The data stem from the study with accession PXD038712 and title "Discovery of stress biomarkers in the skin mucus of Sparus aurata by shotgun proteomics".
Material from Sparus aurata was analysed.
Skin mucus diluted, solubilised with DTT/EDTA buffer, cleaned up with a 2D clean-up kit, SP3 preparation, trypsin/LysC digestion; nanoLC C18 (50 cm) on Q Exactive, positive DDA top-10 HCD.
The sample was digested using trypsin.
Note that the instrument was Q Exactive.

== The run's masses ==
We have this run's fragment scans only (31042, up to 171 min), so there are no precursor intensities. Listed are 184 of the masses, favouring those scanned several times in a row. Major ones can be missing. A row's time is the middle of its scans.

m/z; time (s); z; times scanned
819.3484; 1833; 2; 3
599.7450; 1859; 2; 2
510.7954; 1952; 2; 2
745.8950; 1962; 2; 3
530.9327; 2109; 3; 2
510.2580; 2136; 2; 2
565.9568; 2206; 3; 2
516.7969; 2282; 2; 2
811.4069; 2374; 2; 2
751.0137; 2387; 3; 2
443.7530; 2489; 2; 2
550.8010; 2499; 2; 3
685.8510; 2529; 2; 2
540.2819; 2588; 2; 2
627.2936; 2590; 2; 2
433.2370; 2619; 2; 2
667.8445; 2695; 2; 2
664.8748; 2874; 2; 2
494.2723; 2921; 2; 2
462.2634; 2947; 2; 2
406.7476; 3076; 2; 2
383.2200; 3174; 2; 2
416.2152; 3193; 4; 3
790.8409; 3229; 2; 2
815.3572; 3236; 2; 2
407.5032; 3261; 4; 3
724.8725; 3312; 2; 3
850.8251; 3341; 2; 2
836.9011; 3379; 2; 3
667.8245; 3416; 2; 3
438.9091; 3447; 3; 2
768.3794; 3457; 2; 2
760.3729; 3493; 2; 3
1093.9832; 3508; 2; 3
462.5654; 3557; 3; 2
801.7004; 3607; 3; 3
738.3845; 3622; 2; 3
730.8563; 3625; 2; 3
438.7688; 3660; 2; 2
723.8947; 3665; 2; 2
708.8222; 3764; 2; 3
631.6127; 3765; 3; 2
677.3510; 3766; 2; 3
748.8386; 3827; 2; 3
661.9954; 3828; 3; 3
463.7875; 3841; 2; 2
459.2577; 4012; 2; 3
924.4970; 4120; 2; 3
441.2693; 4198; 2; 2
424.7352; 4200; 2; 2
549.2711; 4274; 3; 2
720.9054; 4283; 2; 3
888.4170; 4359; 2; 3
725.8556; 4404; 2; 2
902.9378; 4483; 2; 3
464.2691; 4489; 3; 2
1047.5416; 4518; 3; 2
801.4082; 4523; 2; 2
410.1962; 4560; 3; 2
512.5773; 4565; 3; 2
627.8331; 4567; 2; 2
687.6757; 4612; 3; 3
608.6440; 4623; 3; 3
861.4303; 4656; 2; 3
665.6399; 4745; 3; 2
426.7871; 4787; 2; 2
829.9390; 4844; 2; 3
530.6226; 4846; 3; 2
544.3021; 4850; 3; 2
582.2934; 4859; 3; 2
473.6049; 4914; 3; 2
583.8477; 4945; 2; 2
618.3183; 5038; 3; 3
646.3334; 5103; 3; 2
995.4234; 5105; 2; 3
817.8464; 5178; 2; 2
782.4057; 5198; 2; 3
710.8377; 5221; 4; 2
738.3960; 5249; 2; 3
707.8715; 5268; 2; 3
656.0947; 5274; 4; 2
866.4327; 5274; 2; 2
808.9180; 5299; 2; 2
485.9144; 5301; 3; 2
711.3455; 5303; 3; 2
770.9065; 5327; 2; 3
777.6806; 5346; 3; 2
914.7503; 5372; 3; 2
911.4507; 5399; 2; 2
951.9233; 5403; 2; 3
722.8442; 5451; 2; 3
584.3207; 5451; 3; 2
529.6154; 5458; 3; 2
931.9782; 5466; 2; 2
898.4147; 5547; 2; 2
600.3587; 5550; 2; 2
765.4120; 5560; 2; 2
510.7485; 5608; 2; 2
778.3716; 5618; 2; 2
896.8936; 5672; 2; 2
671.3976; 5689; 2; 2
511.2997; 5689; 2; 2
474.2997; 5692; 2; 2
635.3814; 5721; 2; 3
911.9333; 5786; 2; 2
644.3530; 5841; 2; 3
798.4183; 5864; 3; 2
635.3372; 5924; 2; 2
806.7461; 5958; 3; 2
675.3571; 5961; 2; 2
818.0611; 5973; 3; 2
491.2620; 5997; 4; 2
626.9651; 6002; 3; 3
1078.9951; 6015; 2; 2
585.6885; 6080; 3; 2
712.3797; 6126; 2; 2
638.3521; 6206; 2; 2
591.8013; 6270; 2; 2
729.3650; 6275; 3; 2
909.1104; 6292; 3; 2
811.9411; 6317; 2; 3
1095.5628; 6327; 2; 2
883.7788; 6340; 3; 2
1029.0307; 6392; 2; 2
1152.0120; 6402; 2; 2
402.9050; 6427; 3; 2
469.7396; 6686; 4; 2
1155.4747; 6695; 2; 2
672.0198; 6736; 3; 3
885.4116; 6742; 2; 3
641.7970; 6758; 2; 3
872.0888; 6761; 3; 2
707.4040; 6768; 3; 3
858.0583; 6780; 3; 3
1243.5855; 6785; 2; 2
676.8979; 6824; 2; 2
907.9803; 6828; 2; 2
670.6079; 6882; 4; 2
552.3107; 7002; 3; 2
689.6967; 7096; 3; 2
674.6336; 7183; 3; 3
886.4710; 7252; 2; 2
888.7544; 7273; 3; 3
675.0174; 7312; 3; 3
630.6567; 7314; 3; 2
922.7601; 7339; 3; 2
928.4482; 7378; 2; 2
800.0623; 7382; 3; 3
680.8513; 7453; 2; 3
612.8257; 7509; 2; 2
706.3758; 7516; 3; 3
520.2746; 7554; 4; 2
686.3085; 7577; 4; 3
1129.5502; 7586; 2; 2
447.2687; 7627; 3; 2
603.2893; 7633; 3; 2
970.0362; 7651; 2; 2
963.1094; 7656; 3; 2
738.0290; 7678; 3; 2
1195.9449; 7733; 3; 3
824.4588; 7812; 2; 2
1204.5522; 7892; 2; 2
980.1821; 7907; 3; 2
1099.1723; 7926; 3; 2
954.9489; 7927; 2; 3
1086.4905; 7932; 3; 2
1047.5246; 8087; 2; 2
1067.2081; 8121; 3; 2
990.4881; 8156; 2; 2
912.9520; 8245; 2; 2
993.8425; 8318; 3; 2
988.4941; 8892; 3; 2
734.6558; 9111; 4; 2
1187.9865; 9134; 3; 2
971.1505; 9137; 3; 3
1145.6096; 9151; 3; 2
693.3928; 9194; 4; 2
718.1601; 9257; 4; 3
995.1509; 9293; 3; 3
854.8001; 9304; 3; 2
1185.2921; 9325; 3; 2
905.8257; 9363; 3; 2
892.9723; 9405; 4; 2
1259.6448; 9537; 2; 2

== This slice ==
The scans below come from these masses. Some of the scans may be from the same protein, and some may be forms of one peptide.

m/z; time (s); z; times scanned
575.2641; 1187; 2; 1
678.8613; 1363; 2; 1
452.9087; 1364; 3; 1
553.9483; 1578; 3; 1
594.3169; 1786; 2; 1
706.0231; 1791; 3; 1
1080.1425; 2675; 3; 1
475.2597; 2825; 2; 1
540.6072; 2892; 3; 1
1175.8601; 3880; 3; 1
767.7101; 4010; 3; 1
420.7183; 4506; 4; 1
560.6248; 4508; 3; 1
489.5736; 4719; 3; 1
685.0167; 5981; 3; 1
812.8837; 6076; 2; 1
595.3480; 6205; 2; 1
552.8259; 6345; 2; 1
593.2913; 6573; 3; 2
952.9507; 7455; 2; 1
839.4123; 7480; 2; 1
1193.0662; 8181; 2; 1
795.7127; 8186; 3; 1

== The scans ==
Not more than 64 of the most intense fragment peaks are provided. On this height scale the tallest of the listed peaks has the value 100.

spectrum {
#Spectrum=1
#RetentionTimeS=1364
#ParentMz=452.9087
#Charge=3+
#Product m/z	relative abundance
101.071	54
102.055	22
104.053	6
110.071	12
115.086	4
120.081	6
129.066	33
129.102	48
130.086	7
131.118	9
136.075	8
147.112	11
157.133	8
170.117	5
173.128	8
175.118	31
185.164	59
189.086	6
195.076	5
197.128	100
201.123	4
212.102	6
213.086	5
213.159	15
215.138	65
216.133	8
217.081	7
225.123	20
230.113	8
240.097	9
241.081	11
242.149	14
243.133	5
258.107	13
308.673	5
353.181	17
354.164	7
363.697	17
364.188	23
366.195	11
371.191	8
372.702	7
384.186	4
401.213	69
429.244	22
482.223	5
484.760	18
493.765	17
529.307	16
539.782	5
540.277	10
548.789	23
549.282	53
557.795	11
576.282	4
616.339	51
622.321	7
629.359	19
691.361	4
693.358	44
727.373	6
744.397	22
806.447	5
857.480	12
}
Proposed peptide: EIQELQSKPER (prob. 99%)
Peak assignments:
m/z 101.071: immonium Q
m/z 102.055: a1
m/z 175.118: y1
m/z 215.138: a2
m/z 216.133: int. SK
m/z 225.123: b2-H2O
m/z 230.113: int. QE-CO
m/z 240.097: int. QE-H2O
m/z 242.149: int. IQ
m/z 243.133: b2
m/z 258.107: int. QE
m/z 308.673: y5++
m/z 353.181: b3-H2O
m/z 354.164: b3-NH3
m/z 363.697: y6-H2O++
m/z 364.188: y6-NH3++
m/z 371.191: b3
m/z 372.702: y6++
m/z 384.186: y3-NH3
m/z 401.213: y3
m/z 429.244: y7++
m/z 482.223: b4-H2O
m/z 484.760: y8-H2O++
m/z 493.765: y8++
m/z 529.307: y4
m/z 548.789: y9-H2O++
m/z 549.282: y9-NH3++
m/z 557.795: y9++
m/z 616.339: y5
m/z 727.373: y6-NH3
m/z 744.397: y6
m/z 857.480: y7

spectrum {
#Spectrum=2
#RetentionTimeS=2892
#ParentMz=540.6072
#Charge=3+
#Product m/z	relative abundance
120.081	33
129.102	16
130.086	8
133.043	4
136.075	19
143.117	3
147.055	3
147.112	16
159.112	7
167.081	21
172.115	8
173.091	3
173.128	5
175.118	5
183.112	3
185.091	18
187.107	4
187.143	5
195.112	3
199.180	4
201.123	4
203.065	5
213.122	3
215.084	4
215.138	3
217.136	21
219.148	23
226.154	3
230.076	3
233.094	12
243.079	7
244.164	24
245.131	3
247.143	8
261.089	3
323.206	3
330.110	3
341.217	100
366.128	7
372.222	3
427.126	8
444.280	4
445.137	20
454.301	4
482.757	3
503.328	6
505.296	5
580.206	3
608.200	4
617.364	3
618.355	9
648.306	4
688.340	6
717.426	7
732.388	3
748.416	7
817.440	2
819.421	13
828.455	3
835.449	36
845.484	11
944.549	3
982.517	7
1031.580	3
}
Proposed peptide: MLDNDSVQVDSIRK (prob. 99%)
Peak assignments:
m/z 129.102: y1-H2O
m/z 130.086: y1-NH3
m/z 147.112: y1
m/z 217.136: a2
m/z 245.131: b2
m/z 503.328: y4
m/z 618.355: y5
m/z 688.340: y12++
m/z 717.426: y6
m/z 828.455: y7-NH3
m/z 845.484: y7
m/z 944.549: y8
m/z 1031.580: y9
Probable co-eluting peptide: EMSDYIPPK (2+, m/z 540.26): y2 244.164, b2 261.089, y3 341.217, y4 454.301, y5 617.364, y6 732.388, y7 819.421

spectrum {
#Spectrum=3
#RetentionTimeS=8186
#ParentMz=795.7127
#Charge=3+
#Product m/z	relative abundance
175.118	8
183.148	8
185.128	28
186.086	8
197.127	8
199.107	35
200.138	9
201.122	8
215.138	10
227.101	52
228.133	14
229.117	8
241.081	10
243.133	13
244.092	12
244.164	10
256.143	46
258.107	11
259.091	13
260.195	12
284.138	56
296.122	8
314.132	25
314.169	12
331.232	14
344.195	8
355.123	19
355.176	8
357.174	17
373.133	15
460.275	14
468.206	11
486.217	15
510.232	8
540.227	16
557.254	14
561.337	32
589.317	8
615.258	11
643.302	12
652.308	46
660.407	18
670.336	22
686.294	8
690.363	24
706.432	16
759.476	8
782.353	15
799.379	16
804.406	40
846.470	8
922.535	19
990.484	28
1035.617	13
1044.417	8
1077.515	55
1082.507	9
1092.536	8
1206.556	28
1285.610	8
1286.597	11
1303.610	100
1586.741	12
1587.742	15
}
Proposed peptide: AIEENLEPWPESWNTEEALK (prob. 99%)
Peak assignments:
m/z 185.128: b2
m/z 199.107: int. EP-CO
m/z 200.138: int. NL-CO
m/z 215.138: int. IE-CO
m/z 227.101: int. EP
m/z 228.133: int. NL
m/z 241.081: int. EE-H2O
m/z 243.133: int. IE
m/z 244.092: int. EN
m/z 256.143: int. PW-CO
m/z 259.091: int. EE
m/z 260.195: y2
m/z 284.138: int. PW
m/z 296.122: int. PES-H2O
m/z 314.132: int. PES
m/z 314.169: b3
m/z 331.232: y3
m/z 355.123: int. EEN-H2O
m/z 357.174: int. ENL
m/z 373.133: int. EEN
m/z 460.275: y4
m/z 486.217: int. IEEN
m/z 510.232: int. EPWP
m/z 540.227: b5-NH3
m/z 557.254: b5
m/z 589.317: y5
m/z 643.302: y11-H2O++
m/z 652.308: y11++
m/z 670.336: b6
m/z 690.363: y6
m/z 782.353: b7-NH3
m/z 799.379: b7
m/z 804.406: y7
m/z 990.484: y8
m/z 1077.515: y9
m/z 1082.507: b9
m/z 1206.556: y10
m/z 1285.610: y11-H2O
m/z 1303.610: y11
m/z 1586.741: y13
m/z 1587.742: y13 isotope

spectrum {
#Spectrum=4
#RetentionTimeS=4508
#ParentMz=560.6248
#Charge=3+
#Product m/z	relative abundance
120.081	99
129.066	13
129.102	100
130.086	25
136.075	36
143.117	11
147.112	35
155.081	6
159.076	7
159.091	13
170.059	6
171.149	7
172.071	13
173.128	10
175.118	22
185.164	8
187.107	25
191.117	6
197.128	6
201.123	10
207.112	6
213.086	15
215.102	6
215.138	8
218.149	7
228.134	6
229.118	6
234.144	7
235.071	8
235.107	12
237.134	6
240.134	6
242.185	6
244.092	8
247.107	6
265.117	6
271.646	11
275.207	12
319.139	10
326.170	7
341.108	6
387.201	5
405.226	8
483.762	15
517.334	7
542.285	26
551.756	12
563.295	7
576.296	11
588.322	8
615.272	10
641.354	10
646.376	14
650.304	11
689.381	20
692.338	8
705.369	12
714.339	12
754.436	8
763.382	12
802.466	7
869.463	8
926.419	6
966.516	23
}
Proposed peptide: KQGDEGVPDLVHVMR (prob. 99%)
Peak assignments:
m/z 120.081: b2-H2O++
m/z 175.118: y1
m/z 240.134: b2-NH3
m/z 271.646: y4++
m/z 326.170: int. PDL
m/z 405.226: y3
m/z 483.762: y8++
m/z 542.285: y4
m/z 615.272: b6
m/z 641.354: y5
m/z 714.339: b7
m/z 754.436: y6
m/z 869.463: y7
m/z 926.419: b9
m/z 966.516: y8

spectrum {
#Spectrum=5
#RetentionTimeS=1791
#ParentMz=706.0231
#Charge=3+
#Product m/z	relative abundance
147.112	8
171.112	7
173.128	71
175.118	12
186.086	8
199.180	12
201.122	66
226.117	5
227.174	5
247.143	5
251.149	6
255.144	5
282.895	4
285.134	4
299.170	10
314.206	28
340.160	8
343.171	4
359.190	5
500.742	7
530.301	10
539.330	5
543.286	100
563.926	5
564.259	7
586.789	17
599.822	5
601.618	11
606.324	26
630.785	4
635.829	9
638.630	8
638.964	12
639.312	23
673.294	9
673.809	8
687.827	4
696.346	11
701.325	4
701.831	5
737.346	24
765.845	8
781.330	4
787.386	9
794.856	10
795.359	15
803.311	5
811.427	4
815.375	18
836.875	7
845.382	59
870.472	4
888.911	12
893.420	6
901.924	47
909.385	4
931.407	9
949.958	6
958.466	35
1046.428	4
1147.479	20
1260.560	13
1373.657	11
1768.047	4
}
Proposed peptide: TVIITDKSEEDRADPSSPR (prob. 99%)
Peak assignments:
m/z 173.128: a2
m/z 175.118: y1
m/z 199.180: int. II-CO
m/z 201.122: b2
m/z 227.174: int. II
m/z 255.144: y2-NH3
m/z 314.206: b3
m/z 343.171: int. DRA
m/z 500.742: y9++
m/z 543.286: y5
m/z 601.618: y16+++
m/z 639.312: y17+++
m/z 673.294: y12++
m/z 737.346: y13++
m/z 787.386: b14++
m/z 794.856: y14++
m/z 795.359: y14++ isotope
m/z 836.875: y15-NH3++
m/z 845.382: y15++
m/z 901.924: y16++
m/z 949.958: y17-NH3++
m/z 958.466: y17++

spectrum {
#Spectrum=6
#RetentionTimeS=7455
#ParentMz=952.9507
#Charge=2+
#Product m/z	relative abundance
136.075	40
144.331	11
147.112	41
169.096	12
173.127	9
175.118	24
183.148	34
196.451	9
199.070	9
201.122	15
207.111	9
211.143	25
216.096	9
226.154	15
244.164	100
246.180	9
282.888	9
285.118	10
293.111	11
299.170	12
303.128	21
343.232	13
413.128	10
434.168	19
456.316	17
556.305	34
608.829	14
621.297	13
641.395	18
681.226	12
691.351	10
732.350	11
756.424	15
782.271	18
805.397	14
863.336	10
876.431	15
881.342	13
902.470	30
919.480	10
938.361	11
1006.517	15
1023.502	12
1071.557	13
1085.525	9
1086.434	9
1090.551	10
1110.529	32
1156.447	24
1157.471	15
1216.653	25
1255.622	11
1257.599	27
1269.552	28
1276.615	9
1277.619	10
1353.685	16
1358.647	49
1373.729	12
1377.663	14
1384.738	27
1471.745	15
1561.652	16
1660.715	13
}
Proposed peptide: SSQMITFSFANGGVATMR (prob. 99%)
Peak assignments:
m/z 175.118: y1
m/z 285.118: b3-H2O
m/z 303.128: b3
m/z 434.168: b4
m/z 691.351: y7
m/z 805.397: y8
m/z 876.431: y9
m/z 1023.502: y10
m/z 1110.529: y11
m/z 1257.599: y12
m/z 1358.647: y13

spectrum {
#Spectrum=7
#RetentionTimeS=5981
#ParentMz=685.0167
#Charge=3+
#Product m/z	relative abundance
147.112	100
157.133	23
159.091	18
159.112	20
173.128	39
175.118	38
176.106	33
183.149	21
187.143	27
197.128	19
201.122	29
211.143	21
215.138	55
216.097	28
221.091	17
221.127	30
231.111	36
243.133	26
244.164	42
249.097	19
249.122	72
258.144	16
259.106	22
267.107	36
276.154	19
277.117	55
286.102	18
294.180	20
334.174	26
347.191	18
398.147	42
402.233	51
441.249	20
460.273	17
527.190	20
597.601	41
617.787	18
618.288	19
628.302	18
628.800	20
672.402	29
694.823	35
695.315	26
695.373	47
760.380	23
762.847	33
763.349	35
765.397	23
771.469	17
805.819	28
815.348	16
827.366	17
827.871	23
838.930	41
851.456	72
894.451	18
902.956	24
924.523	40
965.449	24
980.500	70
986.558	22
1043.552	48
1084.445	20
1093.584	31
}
Proposed peptide: FTQFGERVTQVGQDLAEK (prob. 90%)
Peak assignments:
m/z 147.112: y1
m/z 221.127: a2
m/z 231.111: b2-H2O
m/z 249.122: b2
m/z 258.144: y2-H2O
m/z 276.154: y2
m/z 347.191: y3
m/z 460.273: y4
m/z 760.380: y7
m/z 765.397: y14++
m/z 838.930: y15++
m/z 894.451: y16-NH3++
m/z 902.956: y16++

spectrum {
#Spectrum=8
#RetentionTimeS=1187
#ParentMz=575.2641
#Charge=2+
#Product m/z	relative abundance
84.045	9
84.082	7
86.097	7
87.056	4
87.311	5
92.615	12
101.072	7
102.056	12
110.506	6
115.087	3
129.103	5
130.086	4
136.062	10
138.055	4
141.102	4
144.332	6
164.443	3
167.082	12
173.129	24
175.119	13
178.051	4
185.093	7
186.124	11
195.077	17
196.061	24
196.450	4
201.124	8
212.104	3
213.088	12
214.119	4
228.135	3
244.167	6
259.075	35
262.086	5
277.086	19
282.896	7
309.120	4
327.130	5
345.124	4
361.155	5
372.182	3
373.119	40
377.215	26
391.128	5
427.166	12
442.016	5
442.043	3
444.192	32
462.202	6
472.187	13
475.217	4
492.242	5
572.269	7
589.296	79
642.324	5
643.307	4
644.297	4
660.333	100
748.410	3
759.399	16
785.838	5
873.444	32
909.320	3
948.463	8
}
Proposed peptide: EM(ox)NVAPDTTR (prob. 99%)
Peak assignments:
m/z 84.045: immonium E-H2O
m/z 87.056: immonium N
m/z 102.056: a1
m/z 175.119: y1
m/z 186.124: int. NV-CO
m/z 213.088: b2-CH4SO
m/z 214.119: int. NV
m/z 259.075: b2-H2O
m/z 262.086: int. M(ox)N
m/z 277.086: b2
m/z 327.130: b3-CH4SO
m/z 361.155: int. M(ox)NV
m/z 373.119: b3-H2O
m/z 377.215: y3
m/z 391.128: b3
m/z 472.187: b4-H2O
m/z 475.217: y4-NH3
m/z 492.242: y4
m/z 572.269: y5-NH3
m/z 589.296: y5
m/z 642.324: y6-H2O
m/z 643.307: y6-NH3
m/z 660.333: y6
m/z 759.399: y7
m/z 873.444: y8

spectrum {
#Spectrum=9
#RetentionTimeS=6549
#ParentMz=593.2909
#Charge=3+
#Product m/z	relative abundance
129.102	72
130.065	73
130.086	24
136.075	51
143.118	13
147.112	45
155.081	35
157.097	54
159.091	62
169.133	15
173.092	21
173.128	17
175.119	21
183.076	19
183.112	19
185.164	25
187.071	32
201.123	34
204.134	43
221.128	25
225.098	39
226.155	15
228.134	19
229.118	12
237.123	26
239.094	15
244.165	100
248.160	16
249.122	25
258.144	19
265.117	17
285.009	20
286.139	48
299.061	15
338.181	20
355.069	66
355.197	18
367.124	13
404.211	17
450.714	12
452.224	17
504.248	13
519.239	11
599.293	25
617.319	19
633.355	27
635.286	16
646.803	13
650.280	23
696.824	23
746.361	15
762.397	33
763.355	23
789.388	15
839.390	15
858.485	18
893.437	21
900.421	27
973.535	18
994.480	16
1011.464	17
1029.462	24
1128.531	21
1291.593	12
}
Proposed peptide: VGEVTYVEHLMDAEGK isolated at M+1 (prob. 90%)
Peak assignments:
m/z 129.102: a2
m/z 130.086: y1-NH3
m/z 136.075: immonium Y
m/z 147.112: y1
m/z 157.097: b2
m/z 204.134: y2
m/z 258.144: a3
m/z 286.139: b3
m/z 404.211: y4
m/z 450.714: y8++
m/z 519.239: y5
m/z 650.280: y6
m/z 696.824: y12++
m/z 746.361: y13++
m/z 763.355: y7
m/z 839.390: y15++
m/z 900.421: y8
m/z 1029.462: y9
m/z 1128.531: y10
m/z 1291.593: y11

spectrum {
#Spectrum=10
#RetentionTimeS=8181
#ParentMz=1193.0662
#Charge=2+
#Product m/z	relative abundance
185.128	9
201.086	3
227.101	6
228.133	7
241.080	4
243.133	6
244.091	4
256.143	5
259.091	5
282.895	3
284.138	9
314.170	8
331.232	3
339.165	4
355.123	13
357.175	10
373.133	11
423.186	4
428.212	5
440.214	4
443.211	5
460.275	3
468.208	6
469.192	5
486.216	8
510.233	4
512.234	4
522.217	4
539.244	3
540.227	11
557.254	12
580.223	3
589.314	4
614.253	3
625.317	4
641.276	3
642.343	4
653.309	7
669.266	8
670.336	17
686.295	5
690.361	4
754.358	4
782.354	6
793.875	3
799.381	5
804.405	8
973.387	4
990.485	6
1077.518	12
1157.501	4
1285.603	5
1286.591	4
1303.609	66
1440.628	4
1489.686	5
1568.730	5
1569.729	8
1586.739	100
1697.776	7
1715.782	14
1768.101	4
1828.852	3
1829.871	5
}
Same neutral mass as scan 3, at another charge and at about the same time. Recurring here: that scan's y4, y5, y6, y7, y8, y9, y11 and y13.
Proposed peptide: AIEENLEPWPESWNTEEALK (prob. 99%)
Peak assignments:
m/z 185.128: b2
m/z 201.086: int. EA
m/z 227.101: int. EP
m/z 228.133: int. NL
m/z 241.080: int. EE-H2O
m/z 243.133: int. IE
m/z 244.091: int. EN
m/z 256.143: int. PW-CO
m/z 259.091: int. EE
m/z 284.138: int. PW
m/z 314.170: b3
m/z 331.232: y3
m/z 339.165: int. ENL-H2O
m/z 355.123: int. EEN-H2O
m/z 357.175: int. ENL
m/z 373.133: int. EEN
m/z 443.211: b4
m/z 460.275: y4
m/z 486.216: int. IEEN
m/z 510.233: int. EPWP
m/z 539.244: b5-H2O
m/z 540.227: b5-NH3
m/z 557.254: b5
m/z 589.314: y5
m/z 614.253: int. PESWN
m/z 642.343: a6
m/z 653.309: b6-NH3
m/z 670.336: b6
m/z 690.361: y6
m/z 782.354: b7-NH3
m/z 793.875: y13++
m/z 799.381: b7
m/z 804.405: y7
m/z 990.485: y8
m/z 1077.518: y9
m/z 1285.603: y11-H2O
m/z 1286.591: y11-NH3
m/z 1303.609: y11
m/z 1489.686: y12
m/z 1568.730: y13-H2O
m/z 1569.729: y13-H2O isotope
m/z 1586.739: y13
m/z 1697.776: y14-H2O
m/z 1715.782: y14
m/z 1828.852: y15
m/z 1829.871: y15 isotope

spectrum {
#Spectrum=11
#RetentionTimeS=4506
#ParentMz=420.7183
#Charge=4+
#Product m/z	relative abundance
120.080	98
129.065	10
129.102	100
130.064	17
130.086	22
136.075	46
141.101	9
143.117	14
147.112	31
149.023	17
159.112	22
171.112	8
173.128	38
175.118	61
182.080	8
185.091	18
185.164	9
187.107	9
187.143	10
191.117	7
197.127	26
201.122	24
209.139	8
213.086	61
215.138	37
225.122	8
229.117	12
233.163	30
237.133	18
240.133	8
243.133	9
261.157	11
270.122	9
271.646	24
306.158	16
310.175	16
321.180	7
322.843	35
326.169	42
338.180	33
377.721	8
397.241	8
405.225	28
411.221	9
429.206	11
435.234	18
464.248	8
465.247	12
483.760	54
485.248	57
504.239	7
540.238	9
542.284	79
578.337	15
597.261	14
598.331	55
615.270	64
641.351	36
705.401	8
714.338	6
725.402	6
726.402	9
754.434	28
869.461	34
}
Same neutral mass as scan 4, at another charge and at about the same time. Recurring here: scan 4's y1, y3, y4, y4++, y5, y6, y7 and y8++.
Proposed peptide: KQGDEGVPDLVHVMR (prob. 99%)
Peak assignments:
m/z 120.080: b2-H2O++
m/z 175.118: y1
m/z 185.091: int. PD-CO
m/z 197.127: int. VP
m/z 201.122: int. DL-CO
m/z 209.139: int. VH-CO
m/z 213.086: int. PD
m/z 229.117: int. DL
m/z 237.133: int. VH
m/z 240.133: b2-NH3
m/z 271.646: y4++
m/z 306.158: y2
m/z 321.180: y5++
m/z 322.843: y8+++
m/z 326.169: int. PDL
m/z 377.721: y6++
m/z 405.225: y3
m/z 429.206: b4
m/z 435.234: y7++
m/z 483.760: y8++
m/z 540.238: b5-H2O
m/z 542.284: y4
m/z 597.261: b6-H2O
m/z 615.270: b6
m/z 641.351: y5
m/z 714.338: b7
m/z 754.434: y6
m/z 869.461: y7

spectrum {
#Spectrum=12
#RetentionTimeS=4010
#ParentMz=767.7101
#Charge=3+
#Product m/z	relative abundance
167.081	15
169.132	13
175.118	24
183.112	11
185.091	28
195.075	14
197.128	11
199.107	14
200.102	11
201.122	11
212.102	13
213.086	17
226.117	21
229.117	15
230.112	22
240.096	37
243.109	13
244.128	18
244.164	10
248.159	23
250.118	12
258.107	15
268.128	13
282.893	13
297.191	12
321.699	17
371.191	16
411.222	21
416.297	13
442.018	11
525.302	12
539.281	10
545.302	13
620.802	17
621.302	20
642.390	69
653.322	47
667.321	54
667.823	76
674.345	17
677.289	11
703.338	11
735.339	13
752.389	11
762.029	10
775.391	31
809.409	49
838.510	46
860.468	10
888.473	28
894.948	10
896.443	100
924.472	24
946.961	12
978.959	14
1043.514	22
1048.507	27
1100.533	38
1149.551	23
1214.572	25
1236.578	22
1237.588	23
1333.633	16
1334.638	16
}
Proposed peptide: LDKPAPTSNYNGFSGVNQYTK (prob. 99%)
Peak assignments:
m/z 201.122: a2
m/z 226.117: int. SGV-H2O
m/z 229.117: b2
m/z 244.128: int. SGV
m/z 248.159: y2
m/z 297.191: int. KPA
m/z 411.222: y3
m/z 525.302: b5
m/z 539.281: y4
m/z 620.802: b12-H2O++
m/z 621.302: b12-H2O++ isotope
m/z 653.322: y5
m/z 677.289: int. PTSNYN
m/z 703.338: b13++
m/z 752.389: y6
m/z 762.029: parent-NH3+++
m/z 809.409: y7
m/z 896.443: y8
m/z 924.472: b9
m/z 1043.514: y9
m/z 1100.533: y10
m/z 1214.572: y11

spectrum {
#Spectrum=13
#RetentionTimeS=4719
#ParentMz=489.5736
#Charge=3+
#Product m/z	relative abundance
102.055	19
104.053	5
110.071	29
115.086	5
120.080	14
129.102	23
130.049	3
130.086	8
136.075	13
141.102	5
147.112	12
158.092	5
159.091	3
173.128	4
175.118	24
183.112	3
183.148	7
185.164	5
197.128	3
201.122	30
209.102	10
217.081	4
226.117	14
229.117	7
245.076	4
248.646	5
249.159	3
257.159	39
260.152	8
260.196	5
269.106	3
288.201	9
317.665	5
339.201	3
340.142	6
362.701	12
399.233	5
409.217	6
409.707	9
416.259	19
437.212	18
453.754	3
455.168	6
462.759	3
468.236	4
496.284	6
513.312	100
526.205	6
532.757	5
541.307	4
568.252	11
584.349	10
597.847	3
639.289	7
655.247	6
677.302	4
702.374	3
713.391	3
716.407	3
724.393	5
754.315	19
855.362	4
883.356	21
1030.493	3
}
Proposed peptide: DLAHMADEAPQLR (prob. 99%)
Peak assignments:
m/z 102.055: immonium E
m/z 104.053: immonium M
m/z 110.071: immonium H
m/z 158.092: y1-NH3
m/z 175.118: y1
m/z 201.122: a2
m/z 209.102: int. AH
m/z 217.081: int. DE-CO
m/z 226.117: int. PQ
m/z 229.117: b2
m/z 245.076: int. DE
m/z 248.646: y4-NH3++
m/z 257.159: y4++
m/z 269.106: int. HM
m/z 288.201: y2
m/z 339.201: int. PQL
m/z 340.142: int. AHM
m/z 399.233: y3-NH3
m/z 409.217: a4
m/z 416.259: y3
m/z 437.212: b4
m/z 455.168: int. HMAD
m/z 496.284: y4-NH3
m/z 513.312: y4
m/z 568.252: b5
m/z 584.349: y5
m/z 639.289: b6
m/z 713.391: y6
m/z 754.315: b7
m/z 855.362: a8
m/z 883.356: b8
m/z 1030.493: y9

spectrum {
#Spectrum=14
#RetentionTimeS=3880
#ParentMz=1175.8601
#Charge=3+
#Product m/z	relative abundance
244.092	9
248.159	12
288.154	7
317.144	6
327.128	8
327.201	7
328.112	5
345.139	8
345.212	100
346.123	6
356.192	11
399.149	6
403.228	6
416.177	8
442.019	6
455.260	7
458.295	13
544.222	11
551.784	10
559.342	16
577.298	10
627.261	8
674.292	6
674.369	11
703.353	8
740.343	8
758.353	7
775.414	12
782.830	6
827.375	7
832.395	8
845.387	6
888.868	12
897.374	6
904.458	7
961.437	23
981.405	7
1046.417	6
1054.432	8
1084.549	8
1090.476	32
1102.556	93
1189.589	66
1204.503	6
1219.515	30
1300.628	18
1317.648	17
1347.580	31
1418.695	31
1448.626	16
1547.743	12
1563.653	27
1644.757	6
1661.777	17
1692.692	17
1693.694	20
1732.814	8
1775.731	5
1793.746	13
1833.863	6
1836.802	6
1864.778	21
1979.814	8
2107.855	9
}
Proposed peptide: SLSMQREEEEQTDETANETQSPTETDTLPTK (prob. 99%)
Peak assignments:
m/z 244.092: int. NE
m/z 248.159: y2
m/z 288.154: b3
m/z 317.144: int. TQS
m/z 327.128: int. QTD-H2O
m/z 327.201: y3-H2O
m/z 328.112: int. TDE-H2O
m/z 345.139: int. QTD
m/z 345.212: y3
m/z 346.123: int. TDE
m/z 416.177: int. ETAN
m/z 458.295: y4
m/z 544.222: int. PTETD
m/z 551.784: y10++
m/z 559.342: y5
m/z 674.292: b11++
m/z 674.369: y6
m/z 703.353: b6
m/z 775.414: y7
m/z 832.395: b7
m/z 888.868: b15-NH3++
m/z 897.374: b15++
m/z 904.458: y8
m/z 961.437: b8
m/z 981.405: b17-NH3++
m/z 1054.432: b18++
m/z 1084.549: y10-H2O
m/z 1090.476: b9
m/z 1102.556: y10
m/z 1189.589: y11
m/z 1219.515: b10
m/z 1300.628: y12-NH3
m/z 1317.648: y12
m/z 1347.580: b11
m/z 1418.695: y13
m/z 1448.626: b12
m/z 1547.743: y14
m/z 1563.653: b13
m/z 1644.757: y15-NH3
m/z 1661.777: y15
m/z 1692.692: b14
m/z 1693.694: b14 isotope
m/z 1732.814: y16
m/z 1775.731: b15-H2O
m/z 1793.746: b15
m/z 1833.863: y17
m/z 1864.778: b16
m/z 2107.855: b18

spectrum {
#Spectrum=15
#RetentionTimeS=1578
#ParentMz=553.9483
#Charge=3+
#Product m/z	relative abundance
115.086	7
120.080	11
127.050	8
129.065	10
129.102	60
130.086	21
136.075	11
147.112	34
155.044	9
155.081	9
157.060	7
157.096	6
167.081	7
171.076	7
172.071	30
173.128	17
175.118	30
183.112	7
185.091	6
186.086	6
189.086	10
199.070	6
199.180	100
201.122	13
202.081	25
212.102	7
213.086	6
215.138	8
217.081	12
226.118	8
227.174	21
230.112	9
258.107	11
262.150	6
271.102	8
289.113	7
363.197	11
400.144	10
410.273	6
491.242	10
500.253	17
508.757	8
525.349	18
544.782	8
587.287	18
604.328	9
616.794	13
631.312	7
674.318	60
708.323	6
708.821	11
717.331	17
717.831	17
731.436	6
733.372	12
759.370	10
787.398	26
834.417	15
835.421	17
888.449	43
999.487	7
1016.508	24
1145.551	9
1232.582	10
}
Proposed peptide: LISNSEQTLSSHTSR (prob. 99%)
Peak assignments:
m/z 171.076: int. TS-H2O
m/z 173.128: int. IS-CO
m/z 175.118: y1
m/z 183.112: int. IS-H2O
m/z 189.086: int. TS
m/z 199.070: int. SE-H2O
m/z 199.180: a2
m/z 201.122: int. IS
m/z 202.081: int. SN
m/z 212.102: int. QT-H2O
m/z 215.138: int. TL
m/z 217.081: int. SE
m/z 227.174: b2
m/z 230.112: int. QT
m/z 258.107: int. EQ
m/z 262.150: y2
m/z 271.102: int. SNS-H2O
m/z 289.113: int. SNS
m/z 363.197: y3
m/z 500.253: y4
m/z 508.757: y9++
m/z 587.287: y5
m/z 616.794: y11++
m/z 674.318: y6
m/z 708.323: y13-H2O++
m/z 708.821: y13-NH3++
m/z 717.331: y13++
m/z 717.831: y13++ isotope
m/z 787.398: y7
m/z 888.449: y8
m/z 999.487: y9-NH3
m/z 1016.508: y9
m/z 1145.551: y10
m/z 1232.582: y11

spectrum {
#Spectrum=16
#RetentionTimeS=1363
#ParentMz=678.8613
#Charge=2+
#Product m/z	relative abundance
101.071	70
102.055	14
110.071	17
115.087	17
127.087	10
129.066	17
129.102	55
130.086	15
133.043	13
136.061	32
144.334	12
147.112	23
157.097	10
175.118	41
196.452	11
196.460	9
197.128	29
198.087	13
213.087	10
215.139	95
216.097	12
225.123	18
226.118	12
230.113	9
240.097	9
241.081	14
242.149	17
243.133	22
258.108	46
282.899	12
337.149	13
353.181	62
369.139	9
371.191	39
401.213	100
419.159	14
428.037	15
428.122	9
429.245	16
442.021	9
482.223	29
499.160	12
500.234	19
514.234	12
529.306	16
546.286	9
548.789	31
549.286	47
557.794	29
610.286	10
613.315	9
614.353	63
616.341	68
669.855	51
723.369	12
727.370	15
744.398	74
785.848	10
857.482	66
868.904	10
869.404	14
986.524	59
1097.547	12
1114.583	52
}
Same neutral mass as scan 1, at another charge and at about the same time. Shared peaks include scan 1's y1, y3, y4, y5, y6, y7, y7++ and y9++.
Proposed peptide: EIQELQSKPER (prob. 99%)
Peak assignments:
m/z 101.071: immonium Q
m/z 102.055: a1
m/z 175.118: y1
m/z 198.087: int. QS-H2O
m/z 215.139: a2
m/z 216.097: int. QS
m/z 225.123: b2-H2O
m/z 230.113: int. QE-CO
m/z 240.097: int. QE-H2O
m/z 242.149: int. IQ
m/z 243.133: b2
m/z 258.108: int. QE
m/z 353.181: b3-H2O
m/z 371.191: b3
m/z 401.213: y3
m/z 429.245: y7++
m/z 482.223: b4-H2O
m/z 500.234: b4
m/z 529.306: y4
m/z 548.789: y9-H2O++
m/z 549.286: y9-NH3++
m/z 557.794: y9++
m/z 613.315: b5
m/z 616.341: y5
m/z 669.855: parent-H2O++
m/z 723.369: b6-H2O
m/z 727.370: y6-NH3
m/z 744.398: y6
m/z 857.482: y7
m/z 986.524: y8
m/z 1097.547: y9-NH3
m/z 1114.583: y9

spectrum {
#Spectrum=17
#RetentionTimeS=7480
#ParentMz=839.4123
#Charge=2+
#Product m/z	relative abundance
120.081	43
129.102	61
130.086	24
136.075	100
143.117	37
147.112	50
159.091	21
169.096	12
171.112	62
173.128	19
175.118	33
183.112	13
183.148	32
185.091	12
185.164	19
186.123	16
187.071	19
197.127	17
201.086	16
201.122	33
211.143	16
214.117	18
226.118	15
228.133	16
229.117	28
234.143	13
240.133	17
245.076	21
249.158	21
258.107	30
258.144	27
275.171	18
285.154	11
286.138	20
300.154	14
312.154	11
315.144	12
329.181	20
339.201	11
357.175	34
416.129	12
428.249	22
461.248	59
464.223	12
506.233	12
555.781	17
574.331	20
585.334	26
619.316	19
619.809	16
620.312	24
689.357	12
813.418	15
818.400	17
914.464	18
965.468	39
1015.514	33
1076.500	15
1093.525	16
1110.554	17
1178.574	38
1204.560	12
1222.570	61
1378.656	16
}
Proposed peptide: VAEGVEQFEDIWQK (prob. 99%)
Peak assignments:
m/z 120.081: immonium F
m/z 129.102: y1-H2O
m/z 130.086: y1-NH3
m/z 143.117: a2
m/z 147.112: y1
m/z 159.091: immonium W
m/z 171.112: b2
m/z 258.107: int. AEG
m/z 258.144: y2-NH3
m/z 275.171: y2
m/z 286.138: int. EGV
m/z 300.154: b3
m/z 329.181: a4
m/z 357.175: b4
m/z 461.248: y3
m/z 574.331: y4
m/z 689.357: y5
m/z 818.400: y6
m/z 965.468: y7
m/z 1076.500: y8-NH3
m/z 1093.525: y8
m/z 1204.560: y9-H2O
m/z 1222.570: y9
m/z 1378.656: y11

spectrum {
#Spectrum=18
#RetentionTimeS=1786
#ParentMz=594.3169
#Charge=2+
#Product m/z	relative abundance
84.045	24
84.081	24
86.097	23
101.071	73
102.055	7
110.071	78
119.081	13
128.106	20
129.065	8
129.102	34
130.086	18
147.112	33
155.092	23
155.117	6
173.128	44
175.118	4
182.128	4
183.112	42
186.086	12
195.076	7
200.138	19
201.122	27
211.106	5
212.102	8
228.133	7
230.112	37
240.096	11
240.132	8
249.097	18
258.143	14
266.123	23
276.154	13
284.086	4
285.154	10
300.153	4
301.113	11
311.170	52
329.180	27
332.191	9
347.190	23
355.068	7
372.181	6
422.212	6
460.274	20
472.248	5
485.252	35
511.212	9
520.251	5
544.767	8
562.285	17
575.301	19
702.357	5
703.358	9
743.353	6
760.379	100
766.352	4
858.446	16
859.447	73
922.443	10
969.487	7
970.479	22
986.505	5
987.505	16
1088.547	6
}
Against scan 7, this peptide measures about 865.41 Da lighter. Recurring here: that scan's y1, y2, y3, y4 and y7.
Proposed peptide: VTQVGQDLAEK (prob. 99%)
Peak assignments:
m/z 84.045: immonium E-H2O
m/z 84.081: immonium K-NH3
m/z 86.097: immonium L/I
m/z 101.071: immonium Q
m/z 102.055: immonium E
m/z 129.102: y1-H2O
m/z 130.086: y1-NH3
m/z 147.112: y1
m/z 173.128: a2
m/z 183.112: b2-H2O
m/z 186.086: int. GQ
m/z 200.138: int. QV-CO
m/z 201.122: b2
m/z 212.102: int. TQ-H2O
m/z 228.133: int. QV
m/z 230.112: int. TQ
m/z 258.143: y2-H2O
m/z 276.154: y2
m/z 285.154: int. QVG
m/z 300.153: int. DLA
m/z 301.113: int. GQD
m/z 311.170: b3-H2O
m/z 329.180: b3
m/z 347.190: y3
m/z 372.181: y7-NH3++
m/z 460.274: y4
m/z 485.252: y9-H2O++
m/z 575.301: y5
m/z 703.358: y6
m/z 743.353: y7-NH3
m/z 760.379: y7
m/z 859.447: y8
m/z 969.487: y9-H2O
m/z 970.479: y9-NH3
m/z 987.505: y9
m/z 1088.547: y10

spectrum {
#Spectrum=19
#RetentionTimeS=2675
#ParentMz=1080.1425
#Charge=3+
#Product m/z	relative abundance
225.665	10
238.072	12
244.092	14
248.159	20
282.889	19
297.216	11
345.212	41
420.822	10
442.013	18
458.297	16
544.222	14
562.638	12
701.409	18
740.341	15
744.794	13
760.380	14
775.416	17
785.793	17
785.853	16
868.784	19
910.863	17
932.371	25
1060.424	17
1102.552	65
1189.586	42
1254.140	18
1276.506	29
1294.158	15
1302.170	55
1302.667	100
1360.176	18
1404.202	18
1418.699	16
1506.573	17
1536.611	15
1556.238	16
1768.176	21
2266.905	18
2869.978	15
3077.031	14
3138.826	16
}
Compared with scan 14, the neutral mass is about 287.15 Da lighter. Recurring here: scan 14's y2, y3, y4, y7, y10, y11 and y13. Shifted by that mass, divided by the ion's charge: scan 14's b10 to 932.371 (b7 here), b11 to 1060.424 (b8 here), b13 to 1276.506 (b10 here), b15 to 1506.573 (b12 here), b18++ to 910.863 (b15++ here).
Proposed peptide: MQREEEEQTDETANETQSPTETDTLPTK (prob. 90%)
Peak assignments:
m/z 248.159: y2
m/z 345.212: y3
m/z 458.297: y4
m/z 544.222: int. PTETD
m/z 744.794: b12-H2O++
m/z 775.416: y7
m/z 910.863: b15++
m/z 932.371: b7
m/z 1060.424: b8
m/z 1102.552: y10
m/z 1189.586: y11
m/z 1276.506: b10
m/z 1418.699: y13
m/z 1506.573: b12

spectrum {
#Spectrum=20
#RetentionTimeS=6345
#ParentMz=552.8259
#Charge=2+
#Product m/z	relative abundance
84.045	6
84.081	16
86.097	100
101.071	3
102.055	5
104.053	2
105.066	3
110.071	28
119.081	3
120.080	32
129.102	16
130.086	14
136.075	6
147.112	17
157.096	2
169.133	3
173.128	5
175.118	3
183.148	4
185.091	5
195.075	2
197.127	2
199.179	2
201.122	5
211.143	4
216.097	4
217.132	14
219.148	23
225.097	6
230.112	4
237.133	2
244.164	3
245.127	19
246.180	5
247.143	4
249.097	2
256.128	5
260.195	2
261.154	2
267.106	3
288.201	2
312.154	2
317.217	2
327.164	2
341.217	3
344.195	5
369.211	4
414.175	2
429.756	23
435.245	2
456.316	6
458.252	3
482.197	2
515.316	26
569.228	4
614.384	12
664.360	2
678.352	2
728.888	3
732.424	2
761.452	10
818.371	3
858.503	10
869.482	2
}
Proposed peptide: FVPFVPTGIK (prob. 99%)
Peak assignments:
m/z 84.081: immonium K-NH3
m/z 86.097: immonium L/I
m/z 120.080: immonium F
m/z 129.102: y1-H2O
m/z 130.086: y1-NH3
m/z 147.112: y1
m/z 169.133: int. VP-CO
m/z 197.127: int. VP
m/z 217.132: int. PF-CO
m/z 219.148: a2
m/z 245.127: int. PF
m/z 247.143: b2
m/z 256.128: int. PTG
m/z 260.195: y2
m/z 317.217: y3
m/z 344.195: b3
m/z 369.211: int. PTGI
m/z 429.756: y8++
m/z 515.316: y5
m/z 614.384: y6
m/z 761.452: y7
m/z 858.503: y8

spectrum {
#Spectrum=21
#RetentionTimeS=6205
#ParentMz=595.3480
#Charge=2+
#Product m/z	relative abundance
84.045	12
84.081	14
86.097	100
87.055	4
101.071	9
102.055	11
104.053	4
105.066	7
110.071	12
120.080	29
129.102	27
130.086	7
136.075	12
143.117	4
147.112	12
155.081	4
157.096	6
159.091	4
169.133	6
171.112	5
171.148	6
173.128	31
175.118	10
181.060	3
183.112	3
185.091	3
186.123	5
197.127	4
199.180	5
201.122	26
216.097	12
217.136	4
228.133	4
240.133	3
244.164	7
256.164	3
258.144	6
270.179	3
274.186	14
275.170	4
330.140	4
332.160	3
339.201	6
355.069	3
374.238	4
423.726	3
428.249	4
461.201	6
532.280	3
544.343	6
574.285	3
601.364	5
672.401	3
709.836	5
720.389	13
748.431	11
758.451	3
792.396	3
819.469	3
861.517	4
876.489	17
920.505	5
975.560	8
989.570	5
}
Proposed peptide: SLIGFQGLVQK (prob. 99%)
Peak assignments:
m/z 84.045: immonium Q-NH3
m/z 84.081: immonium K-NH3
m/z 86.097: immonium L/I
m/z 101.071: immonium Q
m/z 120.080: immonium F
m/z 129.102: y1-H2O
m/z 130.086: y1-NH3
m/z 143.117: int. IG-CO
m/z 147.112: y1
m/z 171.112: int. IG
m/z 173.128: a2
m/z 183.112: b2-H2O
m/z 201.122: b2
m/z 228.133: int. VQ
m/z 258.144: y2-NH3
m/z 270.179: int. GLV
m/z 275.170: y2
m/z 374.238: y3
m/z 544.343: y5
m/z 672.401: y6
m/z 819.469: y7
m/z 876.489: y8
m/z 989.570: y9

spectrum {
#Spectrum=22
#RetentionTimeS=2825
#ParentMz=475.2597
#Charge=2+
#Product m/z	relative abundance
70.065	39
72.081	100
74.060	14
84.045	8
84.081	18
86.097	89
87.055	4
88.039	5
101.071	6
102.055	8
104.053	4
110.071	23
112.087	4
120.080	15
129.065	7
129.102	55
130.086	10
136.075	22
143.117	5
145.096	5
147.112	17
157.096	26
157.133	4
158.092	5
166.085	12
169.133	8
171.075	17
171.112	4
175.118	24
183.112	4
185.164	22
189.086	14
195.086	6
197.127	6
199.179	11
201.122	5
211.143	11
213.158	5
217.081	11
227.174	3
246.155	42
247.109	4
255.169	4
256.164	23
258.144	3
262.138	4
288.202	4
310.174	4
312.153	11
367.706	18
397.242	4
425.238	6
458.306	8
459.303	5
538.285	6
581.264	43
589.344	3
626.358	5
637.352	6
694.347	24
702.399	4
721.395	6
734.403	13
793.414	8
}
Proposed peptide: GVVIGYDAR (prob. 99%)
Peak assignments:
m/z 72.081: immonium V
m/z 86.097: immonium L/I
m/z 88.039: immonium D
m/z 112.087: immonium R-NH3
m/z 129.102: a2
m/z 136.075: immonium Y
m/z 143.117: int. IG-CO
m/z 157.096: b2
m/z 158.092: y1-NH3
m/z 171.112: int. IG
m/z 175.118: y1
m/z 185.164: int. VI-CO
m/z 213.158: int. VI
m/z 246.155: y2
m/z 256.164: b3
m/z 581.264: y5
m/z 694.347: y6
m/z 793.414: y7

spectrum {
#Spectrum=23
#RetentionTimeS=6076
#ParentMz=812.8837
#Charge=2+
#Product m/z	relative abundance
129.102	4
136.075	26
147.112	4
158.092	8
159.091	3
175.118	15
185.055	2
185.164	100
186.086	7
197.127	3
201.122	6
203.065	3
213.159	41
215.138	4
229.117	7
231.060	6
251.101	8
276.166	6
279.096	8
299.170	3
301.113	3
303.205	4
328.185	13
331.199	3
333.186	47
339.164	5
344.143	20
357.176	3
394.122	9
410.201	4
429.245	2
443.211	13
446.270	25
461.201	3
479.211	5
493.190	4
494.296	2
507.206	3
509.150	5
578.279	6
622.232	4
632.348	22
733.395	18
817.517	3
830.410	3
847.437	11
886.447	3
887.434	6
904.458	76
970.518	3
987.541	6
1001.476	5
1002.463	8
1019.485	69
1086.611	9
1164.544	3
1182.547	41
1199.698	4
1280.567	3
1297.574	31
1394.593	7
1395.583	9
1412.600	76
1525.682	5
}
Proposed peptide: no reliable match

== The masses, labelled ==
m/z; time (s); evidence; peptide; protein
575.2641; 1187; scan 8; EM(ox)NVAPDTTR; FN1
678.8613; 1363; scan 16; EIQELQSKPER; AFDN
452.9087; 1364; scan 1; EIQELQSKPER; AFDN
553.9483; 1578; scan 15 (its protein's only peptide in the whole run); LISNSEQTLSSHTSR; TRMT11 (rests on one peptide)
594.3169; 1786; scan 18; VTQVGQDLAEK; Apolipoprotein C-I (A0A2R2UL18)
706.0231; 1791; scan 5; TVIITDKSEEDRADPSSPR; znf185
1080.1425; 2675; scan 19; MQREEEEQTDETANETQSPTETDTLPTK; znf185
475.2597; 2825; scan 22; GVVIGYDAR; PGM2
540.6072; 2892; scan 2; MLDNDSVQVDSIRK; CNOT3
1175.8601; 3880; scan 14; SLSMQREEEEQTDETANETQSPTETDTLPTK; znf185
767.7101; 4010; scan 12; LDKPAPTSNYNGFSGVNQYTK; znf185
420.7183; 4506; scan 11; KQGDEGVPDLVHVMR; PPM1A
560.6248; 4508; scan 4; KQGDEGVPDLVHVMR; PPM1A
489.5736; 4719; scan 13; DLAHMADEAPQLR; NAA10
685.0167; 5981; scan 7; FTQFGERVTQVGQDLAEK; Apolipoprotein C-I (A0A2R2UL18)
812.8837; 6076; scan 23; no label; -
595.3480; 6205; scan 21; SLIGFQGLVQK; MTMR10
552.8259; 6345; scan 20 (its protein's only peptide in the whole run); FVPFVPTGIK; LUM (rests on one peptide)
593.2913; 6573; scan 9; VGEVTYVEHLMDAEGK isolated at M+1; HNRNPM
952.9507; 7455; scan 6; SSQMITFSFANGGVATMR; PGM2
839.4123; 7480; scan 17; VAEGVEQFEDIWQK; CNOT3
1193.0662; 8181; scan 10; AIEENLEPWPESWNTEEALK; PGM2
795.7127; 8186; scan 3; AIEENLEPWPESWNTEEALK; PGM2

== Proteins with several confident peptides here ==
- Scans 2 and 17: 2 peptides of CCR4-NOT transcription complex subunit 3 (CNOT3, A0A671XBX2). These scans cover residues 18-31 and 203-216 of its 963 residues.
- Scans 3, 6, 10 and 22: 3 peptides of Phosphoglucomutase 2 (PGM2, A0A671TY70). These scans cover residues 115-123, 210-229 and 557-574 of its 628 residues.
- Scans 5, 12, 14 and 19: 4 peptides of Zinc finger protein 185 with LIM domain (znf185, A0A671VRK1). These scans cover residues 92-112 and 763-812 of its 1139 residues.
- Scans 7 and 18: 2 peptides of Apolipoprotein C-I (A0A2R2UL18). These scans cover residues 13-30 of its 67 residues.